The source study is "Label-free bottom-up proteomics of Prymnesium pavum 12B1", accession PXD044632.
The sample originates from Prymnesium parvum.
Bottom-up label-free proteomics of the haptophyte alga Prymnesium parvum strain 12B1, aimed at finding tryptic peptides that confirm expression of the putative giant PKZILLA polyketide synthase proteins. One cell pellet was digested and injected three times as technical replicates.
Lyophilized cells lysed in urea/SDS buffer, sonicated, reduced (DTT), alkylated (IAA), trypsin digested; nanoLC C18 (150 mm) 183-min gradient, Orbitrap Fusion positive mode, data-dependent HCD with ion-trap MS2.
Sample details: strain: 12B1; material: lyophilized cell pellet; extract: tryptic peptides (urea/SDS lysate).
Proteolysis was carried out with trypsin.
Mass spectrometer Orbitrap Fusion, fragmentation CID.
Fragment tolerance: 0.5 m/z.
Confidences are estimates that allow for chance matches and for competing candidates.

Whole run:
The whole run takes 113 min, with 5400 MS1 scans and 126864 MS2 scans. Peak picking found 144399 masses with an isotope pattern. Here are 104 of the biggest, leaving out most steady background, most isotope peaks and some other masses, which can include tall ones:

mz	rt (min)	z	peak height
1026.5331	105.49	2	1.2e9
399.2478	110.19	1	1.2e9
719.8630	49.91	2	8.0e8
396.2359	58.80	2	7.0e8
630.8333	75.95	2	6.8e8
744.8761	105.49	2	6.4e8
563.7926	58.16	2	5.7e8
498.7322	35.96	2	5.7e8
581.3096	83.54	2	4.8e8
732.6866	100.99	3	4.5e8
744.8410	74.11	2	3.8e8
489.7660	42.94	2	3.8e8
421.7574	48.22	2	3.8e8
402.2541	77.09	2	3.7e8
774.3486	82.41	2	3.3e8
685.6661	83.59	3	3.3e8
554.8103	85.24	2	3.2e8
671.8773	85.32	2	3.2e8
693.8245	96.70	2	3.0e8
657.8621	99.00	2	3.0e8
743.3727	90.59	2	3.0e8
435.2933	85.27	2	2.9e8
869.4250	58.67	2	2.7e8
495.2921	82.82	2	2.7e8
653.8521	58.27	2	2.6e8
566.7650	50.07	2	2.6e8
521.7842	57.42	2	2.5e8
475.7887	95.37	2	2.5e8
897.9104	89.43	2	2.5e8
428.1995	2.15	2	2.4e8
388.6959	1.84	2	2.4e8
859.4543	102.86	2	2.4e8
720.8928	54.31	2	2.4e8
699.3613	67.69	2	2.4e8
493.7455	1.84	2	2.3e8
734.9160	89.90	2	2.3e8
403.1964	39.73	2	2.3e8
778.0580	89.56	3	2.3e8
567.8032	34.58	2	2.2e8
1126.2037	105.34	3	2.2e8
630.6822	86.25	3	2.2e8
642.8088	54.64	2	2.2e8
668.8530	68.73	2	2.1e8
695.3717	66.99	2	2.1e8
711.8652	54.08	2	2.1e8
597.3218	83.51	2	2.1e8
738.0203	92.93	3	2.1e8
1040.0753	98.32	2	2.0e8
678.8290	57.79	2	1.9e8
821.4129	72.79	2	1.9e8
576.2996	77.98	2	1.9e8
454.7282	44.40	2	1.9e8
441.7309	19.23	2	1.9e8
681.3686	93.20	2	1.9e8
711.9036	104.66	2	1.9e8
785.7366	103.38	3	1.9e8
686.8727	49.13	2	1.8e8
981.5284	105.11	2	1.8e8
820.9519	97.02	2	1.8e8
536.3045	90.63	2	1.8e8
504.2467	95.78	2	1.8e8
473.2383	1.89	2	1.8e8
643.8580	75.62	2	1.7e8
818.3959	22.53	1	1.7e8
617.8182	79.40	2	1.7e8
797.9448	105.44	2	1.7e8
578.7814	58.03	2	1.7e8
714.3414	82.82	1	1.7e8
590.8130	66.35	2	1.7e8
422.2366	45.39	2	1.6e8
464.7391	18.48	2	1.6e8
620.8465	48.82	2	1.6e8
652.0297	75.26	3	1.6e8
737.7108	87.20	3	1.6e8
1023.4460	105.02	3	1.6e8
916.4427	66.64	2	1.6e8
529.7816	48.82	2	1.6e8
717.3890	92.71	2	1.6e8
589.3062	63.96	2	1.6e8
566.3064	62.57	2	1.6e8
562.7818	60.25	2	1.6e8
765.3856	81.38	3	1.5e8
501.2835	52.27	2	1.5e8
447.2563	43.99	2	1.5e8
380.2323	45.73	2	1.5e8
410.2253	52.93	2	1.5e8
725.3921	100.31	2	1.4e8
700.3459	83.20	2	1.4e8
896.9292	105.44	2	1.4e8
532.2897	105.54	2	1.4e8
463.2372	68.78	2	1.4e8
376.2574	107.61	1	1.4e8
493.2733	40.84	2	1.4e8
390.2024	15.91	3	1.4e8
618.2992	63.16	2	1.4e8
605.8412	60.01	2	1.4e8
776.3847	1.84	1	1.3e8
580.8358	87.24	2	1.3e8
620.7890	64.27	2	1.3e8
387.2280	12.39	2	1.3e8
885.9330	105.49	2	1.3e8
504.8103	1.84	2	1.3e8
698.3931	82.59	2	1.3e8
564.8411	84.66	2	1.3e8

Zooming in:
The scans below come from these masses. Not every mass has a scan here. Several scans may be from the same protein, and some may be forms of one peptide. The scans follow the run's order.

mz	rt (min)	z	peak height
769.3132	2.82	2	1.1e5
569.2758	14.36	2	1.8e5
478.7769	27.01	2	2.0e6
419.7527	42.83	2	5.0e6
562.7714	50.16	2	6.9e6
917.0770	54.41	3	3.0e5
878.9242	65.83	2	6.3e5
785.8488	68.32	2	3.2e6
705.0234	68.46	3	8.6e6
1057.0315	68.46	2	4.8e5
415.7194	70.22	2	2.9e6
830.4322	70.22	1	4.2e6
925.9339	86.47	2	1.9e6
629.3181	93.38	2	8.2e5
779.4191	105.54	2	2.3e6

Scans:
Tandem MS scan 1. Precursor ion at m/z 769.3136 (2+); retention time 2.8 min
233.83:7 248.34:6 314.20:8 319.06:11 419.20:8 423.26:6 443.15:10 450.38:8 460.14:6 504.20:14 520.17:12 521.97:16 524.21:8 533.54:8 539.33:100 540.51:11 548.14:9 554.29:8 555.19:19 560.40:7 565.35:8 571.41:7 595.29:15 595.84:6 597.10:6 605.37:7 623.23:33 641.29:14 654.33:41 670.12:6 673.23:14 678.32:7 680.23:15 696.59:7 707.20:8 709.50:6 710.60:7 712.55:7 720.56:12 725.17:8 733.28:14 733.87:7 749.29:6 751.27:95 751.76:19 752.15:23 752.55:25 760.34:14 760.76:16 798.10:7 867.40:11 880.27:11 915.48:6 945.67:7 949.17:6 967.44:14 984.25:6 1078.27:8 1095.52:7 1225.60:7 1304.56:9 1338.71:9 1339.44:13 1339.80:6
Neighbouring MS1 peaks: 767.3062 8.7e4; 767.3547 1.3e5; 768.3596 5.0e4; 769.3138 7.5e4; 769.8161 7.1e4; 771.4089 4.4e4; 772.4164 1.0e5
Hits: {"AQNEQSEADDTDSK": 0.99}
Protein: Homeobox domain-containing protein (AB1Y20_016088, A0AB34K234)
Interpreted peaks:
314.20 b3+
443.15 b4+
450.38 y4+
539.33 y10-H2O++
548.14 y5-NH3+ or y10++
554.29 b5-NH3+
565.35 y5+
571.41 b5+
641.29 b6-NH3+
680.23 y6+
733.28 y7-H2O+
733.87 y13++
751.27 y7+
760.34 parent-H2O++
880.27 y8+
967.44 y9+
1078.27 y10-NH3+
1095.52 y10+
1304.56 b12+
1338.71 y12+

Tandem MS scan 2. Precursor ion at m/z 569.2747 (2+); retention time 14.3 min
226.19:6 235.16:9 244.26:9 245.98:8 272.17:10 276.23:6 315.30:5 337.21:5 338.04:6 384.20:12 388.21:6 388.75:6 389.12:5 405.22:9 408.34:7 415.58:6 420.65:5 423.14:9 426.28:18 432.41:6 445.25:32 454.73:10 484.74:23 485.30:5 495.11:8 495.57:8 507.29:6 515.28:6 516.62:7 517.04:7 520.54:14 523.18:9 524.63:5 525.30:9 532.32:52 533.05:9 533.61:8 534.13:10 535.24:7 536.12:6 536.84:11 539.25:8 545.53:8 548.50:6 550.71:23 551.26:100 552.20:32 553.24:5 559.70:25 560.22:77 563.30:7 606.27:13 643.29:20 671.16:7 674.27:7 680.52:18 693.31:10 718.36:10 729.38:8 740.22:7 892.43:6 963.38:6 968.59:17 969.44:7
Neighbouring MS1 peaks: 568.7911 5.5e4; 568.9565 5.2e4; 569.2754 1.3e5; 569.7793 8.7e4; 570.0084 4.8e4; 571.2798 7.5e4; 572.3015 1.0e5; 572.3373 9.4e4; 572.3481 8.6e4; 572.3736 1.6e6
Hits: {"SSSASSVSGAAAR": 0.99}
Protein: Chromo domain-containing protein (AB1Y20_013269, A0AB34ILN9)
Interpreted peaks:
388.21 y4+
445.25 y5+
507.29 b6+
515.28 y6-NH3+
532.32 y6+
560.22 parent-H2O++
606.27 b7+
693.31 b8+
718.36 y8+
892.43 b11+

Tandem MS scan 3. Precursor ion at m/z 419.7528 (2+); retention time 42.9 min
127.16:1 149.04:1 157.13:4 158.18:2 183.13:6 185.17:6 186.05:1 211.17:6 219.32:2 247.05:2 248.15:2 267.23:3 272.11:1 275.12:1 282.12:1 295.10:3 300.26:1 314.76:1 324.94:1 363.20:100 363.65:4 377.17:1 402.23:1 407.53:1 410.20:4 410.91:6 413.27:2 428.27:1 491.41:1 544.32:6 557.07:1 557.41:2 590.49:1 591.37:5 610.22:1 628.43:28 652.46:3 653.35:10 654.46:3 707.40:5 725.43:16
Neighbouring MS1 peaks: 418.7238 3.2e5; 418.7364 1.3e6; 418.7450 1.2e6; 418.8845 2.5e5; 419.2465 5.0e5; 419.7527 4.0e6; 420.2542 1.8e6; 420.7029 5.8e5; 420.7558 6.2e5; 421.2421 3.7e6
Hits: {"IPAEKPAL": 0.99}
Protein: Adenosine kinase (AB1Y20_022807, A0AB34JEE0)
Interpreted peaks:
183.13 a2+
185.17 y2-H2O+
211.17 b2+
363.20 y7++
410.91 parent-H2O++
557.41 y5+
628.43 y6+
725.43 y7+

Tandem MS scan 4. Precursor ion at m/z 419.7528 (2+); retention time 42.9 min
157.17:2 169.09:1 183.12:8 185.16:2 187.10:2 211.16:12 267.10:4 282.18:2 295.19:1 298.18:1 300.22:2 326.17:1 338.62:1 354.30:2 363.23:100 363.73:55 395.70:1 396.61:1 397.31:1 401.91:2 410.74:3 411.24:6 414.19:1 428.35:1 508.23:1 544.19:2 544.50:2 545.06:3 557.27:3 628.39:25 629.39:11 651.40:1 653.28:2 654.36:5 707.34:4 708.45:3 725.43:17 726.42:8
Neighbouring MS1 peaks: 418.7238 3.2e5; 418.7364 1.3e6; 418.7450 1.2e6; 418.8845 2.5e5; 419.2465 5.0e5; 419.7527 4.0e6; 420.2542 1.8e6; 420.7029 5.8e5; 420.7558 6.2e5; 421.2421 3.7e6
Same precursor as scan 3 and at about the same time. The peaks in common include scan 3's b2+, y5+, y6+, y7+ and y7++.
Hits: {"IPAEKPAL": 0.99}
Protein: Adenosine kinase (AB1Y20_022807, A0AB34JEE0)
Interpreted peaks:
183.12 a2+
211.16 b2+
363.23 y7++
410.74 parent-H2O++
557.27 y5+
628.39 y6+
629.39 y6+ 13C
725.43 y7+
726.42 y7+ 13C

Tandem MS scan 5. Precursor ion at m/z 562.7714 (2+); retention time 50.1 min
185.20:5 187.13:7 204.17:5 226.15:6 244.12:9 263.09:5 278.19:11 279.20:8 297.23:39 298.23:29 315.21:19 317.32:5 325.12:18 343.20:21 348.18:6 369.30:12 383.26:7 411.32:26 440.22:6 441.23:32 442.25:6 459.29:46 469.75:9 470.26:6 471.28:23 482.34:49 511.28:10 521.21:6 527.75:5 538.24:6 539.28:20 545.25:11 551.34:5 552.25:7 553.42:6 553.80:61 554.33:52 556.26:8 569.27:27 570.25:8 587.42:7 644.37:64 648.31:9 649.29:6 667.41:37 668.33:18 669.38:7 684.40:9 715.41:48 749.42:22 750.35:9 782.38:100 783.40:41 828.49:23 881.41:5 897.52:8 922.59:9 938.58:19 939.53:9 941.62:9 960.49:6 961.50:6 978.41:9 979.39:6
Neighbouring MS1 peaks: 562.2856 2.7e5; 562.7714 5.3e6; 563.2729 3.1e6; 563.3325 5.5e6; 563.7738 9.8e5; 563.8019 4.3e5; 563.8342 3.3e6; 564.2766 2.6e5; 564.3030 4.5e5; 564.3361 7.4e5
Hits: {"ADGVNVQYMK": 0.99}
Protein: Adenosine kinase (AB1Y20_022807, A0AB34JEE0)
Interpreted peaks:
187.13 b2+
226.15 b3-H2O+
244.12 b3+
278.19 y2+
315.21 a4+
325.12 b4-H2O+
343.20 b4+
440.22 b5-NH3+
441.23 y3+
442.25 y3+ 13C
469.75 y8++
538.24 b6-H2O+
539.28 b6-NH3+
551.34 y4-H2O+
552.25 y4-NH3+
553.80 parent-H2O++
556.26 b6+
569.27 y4+
570.25 y4+ 13C
668.33 y5+
669.38 y5+ 13C
684.40 b7+
782.38 y6+
783.40 y6+ 13C
881.41 y7+
938.58 y8+
939.53 y8+ 13C
960.49 b9-H2O+
978.41 b9+
979.39 b9+ 13C

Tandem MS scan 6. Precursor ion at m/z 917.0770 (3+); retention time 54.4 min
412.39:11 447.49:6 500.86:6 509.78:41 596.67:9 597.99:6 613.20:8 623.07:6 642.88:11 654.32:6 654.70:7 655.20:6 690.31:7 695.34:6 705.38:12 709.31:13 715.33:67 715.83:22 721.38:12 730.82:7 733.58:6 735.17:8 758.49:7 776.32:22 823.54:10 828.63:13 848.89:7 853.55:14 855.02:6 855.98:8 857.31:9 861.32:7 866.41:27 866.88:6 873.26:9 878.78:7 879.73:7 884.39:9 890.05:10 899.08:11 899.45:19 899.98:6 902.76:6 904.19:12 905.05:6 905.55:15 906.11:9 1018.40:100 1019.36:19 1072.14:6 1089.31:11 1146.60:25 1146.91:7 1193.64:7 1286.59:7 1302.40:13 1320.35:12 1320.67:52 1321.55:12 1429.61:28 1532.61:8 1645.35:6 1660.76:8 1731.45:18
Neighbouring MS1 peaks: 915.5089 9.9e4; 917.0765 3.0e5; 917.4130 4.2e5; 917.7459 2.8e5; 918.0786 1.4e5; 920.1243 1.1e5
Hits: {"QLLNGSYQSNSQPDAGAP[Oxidation]EANDSQNK": 0.35}
Protein: Homeobox domain-containing protein (AB1Y20_016088, A0AB34K234), if the peptide is right
Interpreted peaks:
509.78 y9++
613.20 b6+
705.38 y6+
709.31 b13++
715.33 y14++
776.32 y7+ or b7+
857.31 b17-H2O++
866.41 b17++
879.73 y17++
904.19 b8+
905.05 b8+ 13C
905.55 y8+
1018.40 y9+
1019.36 y9+ 13C
1089.31 y10+
1146.60 y11+
1320.67 b12+
1321.55 b12+ 13C
1429.61 y14+
1532.61 b14+
1660.76 b16+

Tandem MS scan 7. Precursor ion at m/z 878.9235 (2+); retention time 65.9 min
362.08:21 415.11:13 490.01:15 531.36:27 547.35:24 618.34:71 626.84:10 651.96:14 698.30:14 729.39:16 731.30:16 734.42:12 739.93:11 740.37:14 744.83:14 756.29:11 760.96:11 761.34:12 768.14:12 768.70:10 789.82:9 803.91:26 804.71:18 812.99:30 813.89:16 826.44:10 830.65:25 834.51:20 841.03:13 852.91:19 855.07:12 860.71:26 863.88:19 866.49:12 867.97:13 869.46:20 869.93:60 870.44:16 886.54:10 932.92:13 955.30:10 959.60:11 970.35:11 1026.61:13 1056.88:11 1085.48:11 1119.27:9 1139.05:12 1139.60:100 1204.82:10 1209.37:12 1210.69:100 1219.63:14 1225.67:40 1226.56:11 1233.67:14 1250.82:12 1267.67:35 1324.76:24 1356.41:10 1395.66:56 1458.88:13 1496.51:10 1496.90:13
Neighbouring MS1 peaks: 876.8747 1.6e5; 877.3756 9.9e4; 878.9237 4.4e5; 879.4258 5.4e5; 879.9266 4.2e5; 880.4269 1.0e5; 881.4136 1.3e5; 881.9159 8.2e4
Hits: {"LADTHPVEYIAGGATQN": 0.99}
Protein: Adenosine kinase (AB1Y20_022807, A0AB34JEE0)
Interpreted peaks:
362.08 y3+
490.01 y5+
547.35 y6+
618.34 y7+
729.39 y14++
731.30 y8+
734.42 b7+
869.93 parent-H2O++
1026.61 b9+
1139.60 b10+
1210.69 b11+
1219.63 y12+
1267.67 b12+
1324.76 b13+
1395.66 b14+
1496.90 b15+

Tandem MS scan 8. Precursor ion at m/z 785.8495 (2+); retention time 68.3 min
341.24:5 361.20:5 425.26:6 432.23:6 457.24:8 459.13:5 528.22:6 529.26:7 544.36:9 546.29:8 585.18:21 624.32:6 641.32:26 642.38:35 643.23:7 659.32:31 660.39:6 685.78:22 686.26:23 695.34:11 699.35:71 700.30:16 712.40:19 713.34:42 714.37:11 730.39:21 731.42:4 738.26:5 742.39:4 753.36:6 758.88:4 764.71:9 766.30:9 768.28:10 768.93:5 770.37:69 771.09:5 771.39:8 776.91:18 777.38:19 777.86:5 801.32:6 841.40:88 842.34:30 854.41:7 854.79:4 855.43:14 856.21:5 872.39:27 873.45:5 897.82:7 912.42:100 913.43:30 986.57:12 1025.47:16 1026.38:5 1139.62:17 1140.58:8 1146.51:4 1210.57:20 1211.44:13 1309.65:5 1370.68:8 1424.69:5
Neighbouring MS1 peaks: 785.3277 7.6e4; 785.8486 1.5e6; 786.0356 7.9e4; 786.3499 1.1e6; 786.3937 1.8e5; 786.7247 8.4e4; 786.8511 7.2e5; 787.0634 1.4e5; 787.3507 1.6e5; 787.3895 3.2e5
Hits: {"SLC[Carbamidomethyl]ANLAAANC[Carbamidomethyl]YDK": 0.99}
Protein: Adenosine kinase (AB1Y20_022807, A0AB34JEE0)
Interpreted peaks:
361.20 b3+
425.26 y3+
432.23 b4+
528.22 b5-H2O+
529.26 b5-NH3+
546.29 b5+
585.18 y4+
641.32 b6-H2O+
642.38 b6-NH3+
643.23 b6-NH3+ 13C
659.32 b6+
660.39 b6+ 13C
685.78 y12++
699.35 y5+
700.30 y5+ 13C
712.40 b7-H2O+
713.34 b7-NH3+
714.37 b7-NH3+ 13C
730.39 b7+
731.42 b7+ 13C
742.39 y13++
753.36 y6-NH3+
770.37 y6+
776.91 parent-H2O++
801.32 b8+
841.40 y7+
842.34 y7+ 13C
854.41 b9-H2O+
855.43 b9-NH3+
872.39 b9+
873.45 b9+ 13C
912.42 y8+
913.43 y8+ 13C
986.57 b10+
1025.47 y9+
1026.38 y9+ 13C
1139.62 y10+
1140.58 y10+ 13C
1146.51 b11+
1210.57 y11+
1211.44 y11+ 13C
1309.65 b12+
1370.68 y12+
1424.69 b13+

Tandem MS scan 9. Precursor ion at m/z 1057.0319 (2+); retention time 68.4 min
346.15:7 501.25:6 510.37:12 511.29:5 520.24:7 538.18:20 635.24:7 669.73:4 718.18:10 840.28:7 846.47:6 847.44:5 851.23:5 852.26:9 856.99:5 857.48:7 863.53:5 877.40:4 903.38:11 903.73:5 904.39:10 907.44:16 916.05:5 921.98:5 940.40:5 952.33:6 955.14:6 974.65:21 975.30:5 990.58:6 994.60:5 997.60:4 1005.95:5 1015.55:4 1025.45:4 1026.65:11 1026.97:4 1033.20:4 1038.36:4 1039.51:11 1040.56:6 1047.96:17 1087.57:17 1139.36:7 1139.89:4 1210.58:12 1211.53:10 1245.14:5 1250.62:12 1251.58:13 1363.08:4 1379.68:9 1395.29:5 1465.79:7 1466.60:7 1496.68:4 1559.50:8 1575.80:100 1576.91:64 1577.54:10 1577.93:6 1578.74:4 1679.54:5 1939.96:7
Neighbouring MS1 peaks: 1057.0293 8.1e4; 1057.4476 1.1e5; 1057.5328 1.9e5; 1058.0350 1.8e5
Compared with scan 7, this peptide measures about 356.22 Da heavier. Shared peaks include scan 7's b9+, b10+, b11+ and b15+. Moved by the same mass: scan 7's y3+ to 718.18 (y6+ here), y5+ to 846.47 (y8+ here), y6+ to 903.38 (y9+ here), y7+ to 974.65 (y10+ here), y8+ to 1087.57 (y11+ here).
Hits: {"LADTHPVEYIAGGATQNSIR": 0.99}
Protein: Adenosine kinase (AB1Y20_022807, A0AB34JEE0)
Interpreted peaks:
510.37 a5+
520.24 b5-H2O+
538.18 b5+
635.24 b6+
718.18 y6+
846.47 y8+
856.99 y16++
863.53 b8+
903.38 y9+
907.44 y17++
974.65 y10+
1026.65 b9+
1047.96 parent-H2O++
1087.57 y11+
1139.36 b10+
1210.58 b11+
1211.53 b11+ 13C
1250.62 y12+
1379.68 y13+
1496.68 b15+
1575.80 y15+
1576.91 y15+ 13C

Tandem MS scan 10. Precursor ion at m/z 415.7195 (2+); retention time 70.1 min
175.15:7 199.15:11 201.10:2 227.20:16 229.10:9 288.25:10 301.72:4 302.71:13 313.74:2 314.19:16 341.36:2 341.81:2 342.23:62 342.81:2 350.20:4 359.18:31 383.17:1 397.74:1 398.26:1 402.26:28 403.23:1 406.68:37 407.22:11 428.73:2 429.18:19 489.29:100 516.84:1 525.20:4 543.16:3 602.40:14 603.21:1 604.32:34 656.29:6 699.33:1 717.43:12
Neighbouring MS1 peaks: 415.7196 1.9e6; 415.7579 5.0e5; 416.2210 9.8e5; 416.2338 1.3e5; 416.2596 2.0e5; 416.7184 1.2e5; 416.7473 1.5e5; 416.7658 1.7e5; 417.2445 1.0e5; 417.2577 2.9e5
Hits: {"[Acetyl]-ADLSNLR": 0.99}
Protein: Adenosine kinase (AB1Y20_022807, A0AB34JEE0)
Interpreted peaks:
175.15 y1+
201.10 a2+
229.10 b2+
288.25 y2+
301.72 y5++
314.19 a3+
342.23 b3+
350.20 y6-H2O++
359.18 y6++
402.26 y3+
403.23 y3+ 13C
406.68 parent-H2O++
429.18 b4+
489.29 y4+
525.20 b5-H2O+
543.16 b5+
602.40 y5+
603.21 y5+ 13C
656.29 b6+
717.43 y6+

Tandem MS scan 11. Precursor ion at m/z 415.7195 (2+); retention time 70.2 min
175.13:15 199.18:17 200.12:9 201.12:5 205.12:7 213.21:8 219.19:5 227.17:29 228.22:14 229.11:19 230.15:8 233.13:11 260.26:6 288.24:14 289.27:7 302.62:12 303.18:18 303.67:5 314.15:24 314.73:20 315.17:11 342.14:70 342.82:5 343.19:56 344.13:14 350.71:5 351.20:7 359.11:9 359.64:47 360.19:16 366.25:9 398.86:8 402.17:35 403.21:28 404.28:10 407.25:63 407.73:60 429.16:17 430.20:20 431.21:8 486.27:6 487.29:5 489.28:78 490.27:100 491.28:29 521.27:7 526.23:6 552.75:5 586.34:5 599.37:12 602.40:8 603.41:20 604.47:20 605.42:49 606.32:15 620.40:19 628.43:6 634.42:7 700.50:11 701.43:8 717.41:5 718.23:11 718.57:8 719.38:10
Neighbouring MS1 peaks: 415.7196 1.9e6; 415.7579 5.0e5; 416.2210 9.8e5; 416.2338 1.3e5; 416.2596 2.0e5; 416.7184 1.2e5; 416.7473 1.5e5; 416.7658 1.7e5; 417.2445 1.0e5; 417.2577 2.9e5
Same precursor as scan 10 and at about the same time. The peaks in common include scan 10's b4+, y1+, y2+, y3+, y4+, y5+, y6+ and y6++.
Hits: {"[Acetyl]-ADLSNLR": 0.99}
Protein: Adenosine kinase (AB1Y20_022807, A0AB34JEE0)
Interpreted peaks:
175.13 y1+
229.11 b2+
288.24 y2+
314.15 a3+
342.14 b3+
359.64 y6++
402.17 y3+
429.16 b4+
489.28 y4+
526.23 b5-NH3+
602.40 y5+
717.41 y6+

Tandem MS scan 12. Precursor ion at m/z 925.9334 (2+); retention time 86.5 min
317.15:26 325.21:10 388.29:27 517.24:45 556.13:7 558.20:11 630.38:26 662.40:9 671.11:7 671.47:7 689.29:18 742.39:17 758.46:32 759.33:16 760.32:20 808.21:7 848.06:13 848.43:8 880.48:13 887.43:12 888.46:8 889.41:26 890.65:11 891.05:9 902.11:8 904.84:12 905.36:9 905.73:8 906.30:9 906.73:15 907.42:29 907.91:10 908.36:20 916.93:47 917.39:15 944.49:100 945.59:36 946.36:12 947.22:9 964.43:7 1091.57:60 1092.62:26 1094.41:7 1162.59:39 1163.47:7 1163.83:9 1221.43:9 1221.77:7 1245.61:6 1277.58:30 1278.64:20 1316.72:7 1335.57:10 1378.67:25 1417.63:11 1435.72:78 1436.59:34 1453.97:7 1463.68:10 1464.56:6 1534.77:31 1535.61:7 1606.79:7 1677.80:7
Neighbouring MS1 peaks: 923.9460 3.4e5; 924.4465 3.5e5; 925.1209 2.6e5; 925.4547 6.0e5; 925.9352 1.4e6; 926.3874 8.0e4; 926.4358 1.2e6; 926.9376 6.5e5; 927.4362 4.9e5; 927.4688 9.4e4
Hits: {"VGC[Carbamidomethyl]VGTDAFGEQIEAAAR": 0.99}
Protein: Adenosine kinase (AB1Y20_022807, A0AB34JEE0)
Interpreted peaks:
317.15 b3+ or y3+
388.29 y4+
517.24 y5+
556.13 b6-H2O+
630.38 y6+
671.47 b7-H2O+
689.29 b7+
742.39 b8-H2O+
758.46 y7+
759.33 y7+ 13C
760.32 b8+
848.06 y16++
887.43 y8+
888.46 y8+ 13C
889.41 b9-H2O+
907.42 b9+
916.93 parent-H2O++
944.49 y9+
945.59 y9+ 13C
964.43 b10+
1091.57 y10+
1092.62 y10+ 13C
1162.59 y11+
1163.47 y11+ 13C
1221.43 b12+
1277.58 y12+
1278.64 y12+ 13C
1316.72 b13-H2O+
1378.67 y13+
1417.63 y14-H2O+
1435.72 y14+
1436.59 y14+ 13C
1463.68 b14+
1464.56 b14+ 13C
1534.77 y15+
1535.61 y15+ 13C
1677.80 y16-NH3+

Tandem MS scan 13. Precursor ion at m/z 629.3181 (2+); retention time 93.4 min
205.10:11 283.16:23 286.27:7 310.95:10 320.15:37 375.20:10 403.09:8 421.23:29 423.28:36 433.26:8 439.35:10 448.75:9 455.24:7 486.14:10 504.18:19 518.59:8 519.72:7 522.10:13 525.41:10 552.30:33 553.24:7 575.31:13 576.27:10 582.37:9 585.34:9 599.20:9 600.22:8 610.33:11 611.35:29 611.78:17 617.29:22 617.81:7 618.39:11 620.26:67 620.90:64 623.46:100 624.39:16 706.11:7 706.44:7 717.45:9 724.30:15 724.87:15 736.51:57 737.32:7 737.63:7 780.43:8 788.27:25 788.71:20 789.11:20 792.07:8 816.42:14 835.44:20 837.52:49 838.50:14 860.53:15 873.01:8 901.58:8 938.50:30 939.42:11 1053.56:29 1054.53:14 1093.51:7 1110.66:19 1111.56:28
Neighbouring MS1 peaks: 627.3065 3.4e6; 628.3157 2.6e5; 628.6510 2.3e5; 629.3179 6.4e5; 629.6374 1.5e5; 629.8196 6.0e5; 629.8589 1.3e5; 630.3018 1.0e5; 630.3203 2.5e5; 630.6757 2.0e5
Hits: {"FGDTTLAEYLK": 0.99}
Protein: Uncharacterized protein (AB1Y20_001281, A0AB34K7C2)
Interpreted peaks:
205.10 b2+
320.15 b3+
421.23 b4+
423.28 y3+
504.18 b5-H2O+
552.30 y4+
553.24 y4+ 13C
617.29 b6-H2O+
620.26 parent-H2O++
623.46 y5+
624.39 y5+ 13C
706.44 b7+
736.51 y6+
737.32 y6+ 13C
835.44 b8+
837.52 y7+
838.50 y7+ 13C
938.50 y8+
939.42 y8+ 13C
1053.56 y9+
1054.53 y9+ 13C
1110.66 y10+
1111.56 b10+

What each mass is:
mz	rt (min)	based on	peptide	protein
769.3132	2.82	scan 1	AQNEQSEADDTDSK	Homeobox domain-containing protein (A0AB34K234)
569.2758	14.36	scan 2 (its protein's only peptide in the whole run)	SSSASSVSGAAAR	Chromo domain-containing protein (A0AB34ILN9) (rests on one peptide)
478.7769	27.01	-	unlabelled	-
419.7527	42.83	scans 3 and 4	IPAEKPAL	Adenosine kinase (A0AB34JEE0)
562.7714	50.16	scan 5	ADGVNVQYMK	Adenosine kinase (A0AB34JEE0)
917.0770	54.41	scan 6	QLLNGSYQSNSQPDAGAP[Oxidation]EANDSQNK (only a guess)	Homeobox domain-containing protein (A0AB34K234), if the peptide is right
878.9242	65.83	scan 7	LADTHPVEYIAGGATQN	Adenosine kinase (A0AB34JEE0)
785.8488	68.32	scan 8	SLC[Carbamidomethyl]ANLAAANC[Carbamidomethyl]YDK	Adenosine kinase (A0AB34JEE0)
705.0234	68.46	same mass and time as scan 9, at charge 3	LADTHPVEYIAGGATQNSIR	Adenosine kinase (A0AB34JEE0)
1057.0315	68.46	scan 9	LADTHPVEYIAGGATQNSIR	Adenosine kinase (A0AB34JEE0)
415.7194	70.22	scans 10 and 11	[Acetyl]-ADLSNLR	Adenosine kinase (A0AB34JEE0)
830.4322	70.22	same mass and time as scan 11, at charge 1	[Acetyl]-ADLSNLR	Adenosine kinase (A0AB34JEE0)
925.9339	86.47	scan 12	VGC[Carbamidomethyl]VGTDAFGEQIEAAAR	Adenosine kinase (A0AB34JEE0)
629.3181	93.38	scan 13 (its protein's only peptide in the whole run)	FGDTTLAEYLK	Uncharacterized protein (A0AB34K7C2) (rests on one peptide)
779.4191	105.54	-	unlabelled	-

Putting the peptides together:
- Scans 3, 4, 5, 7, 8, 9, 10, 11 and 12: 7 peptides of Adenosine kinase (AB1Y20_022807, A0AB34JEE0). These scans cover residues 2-8, 52-71, 86-113, 132-145 and 335-342 of its 342 residues.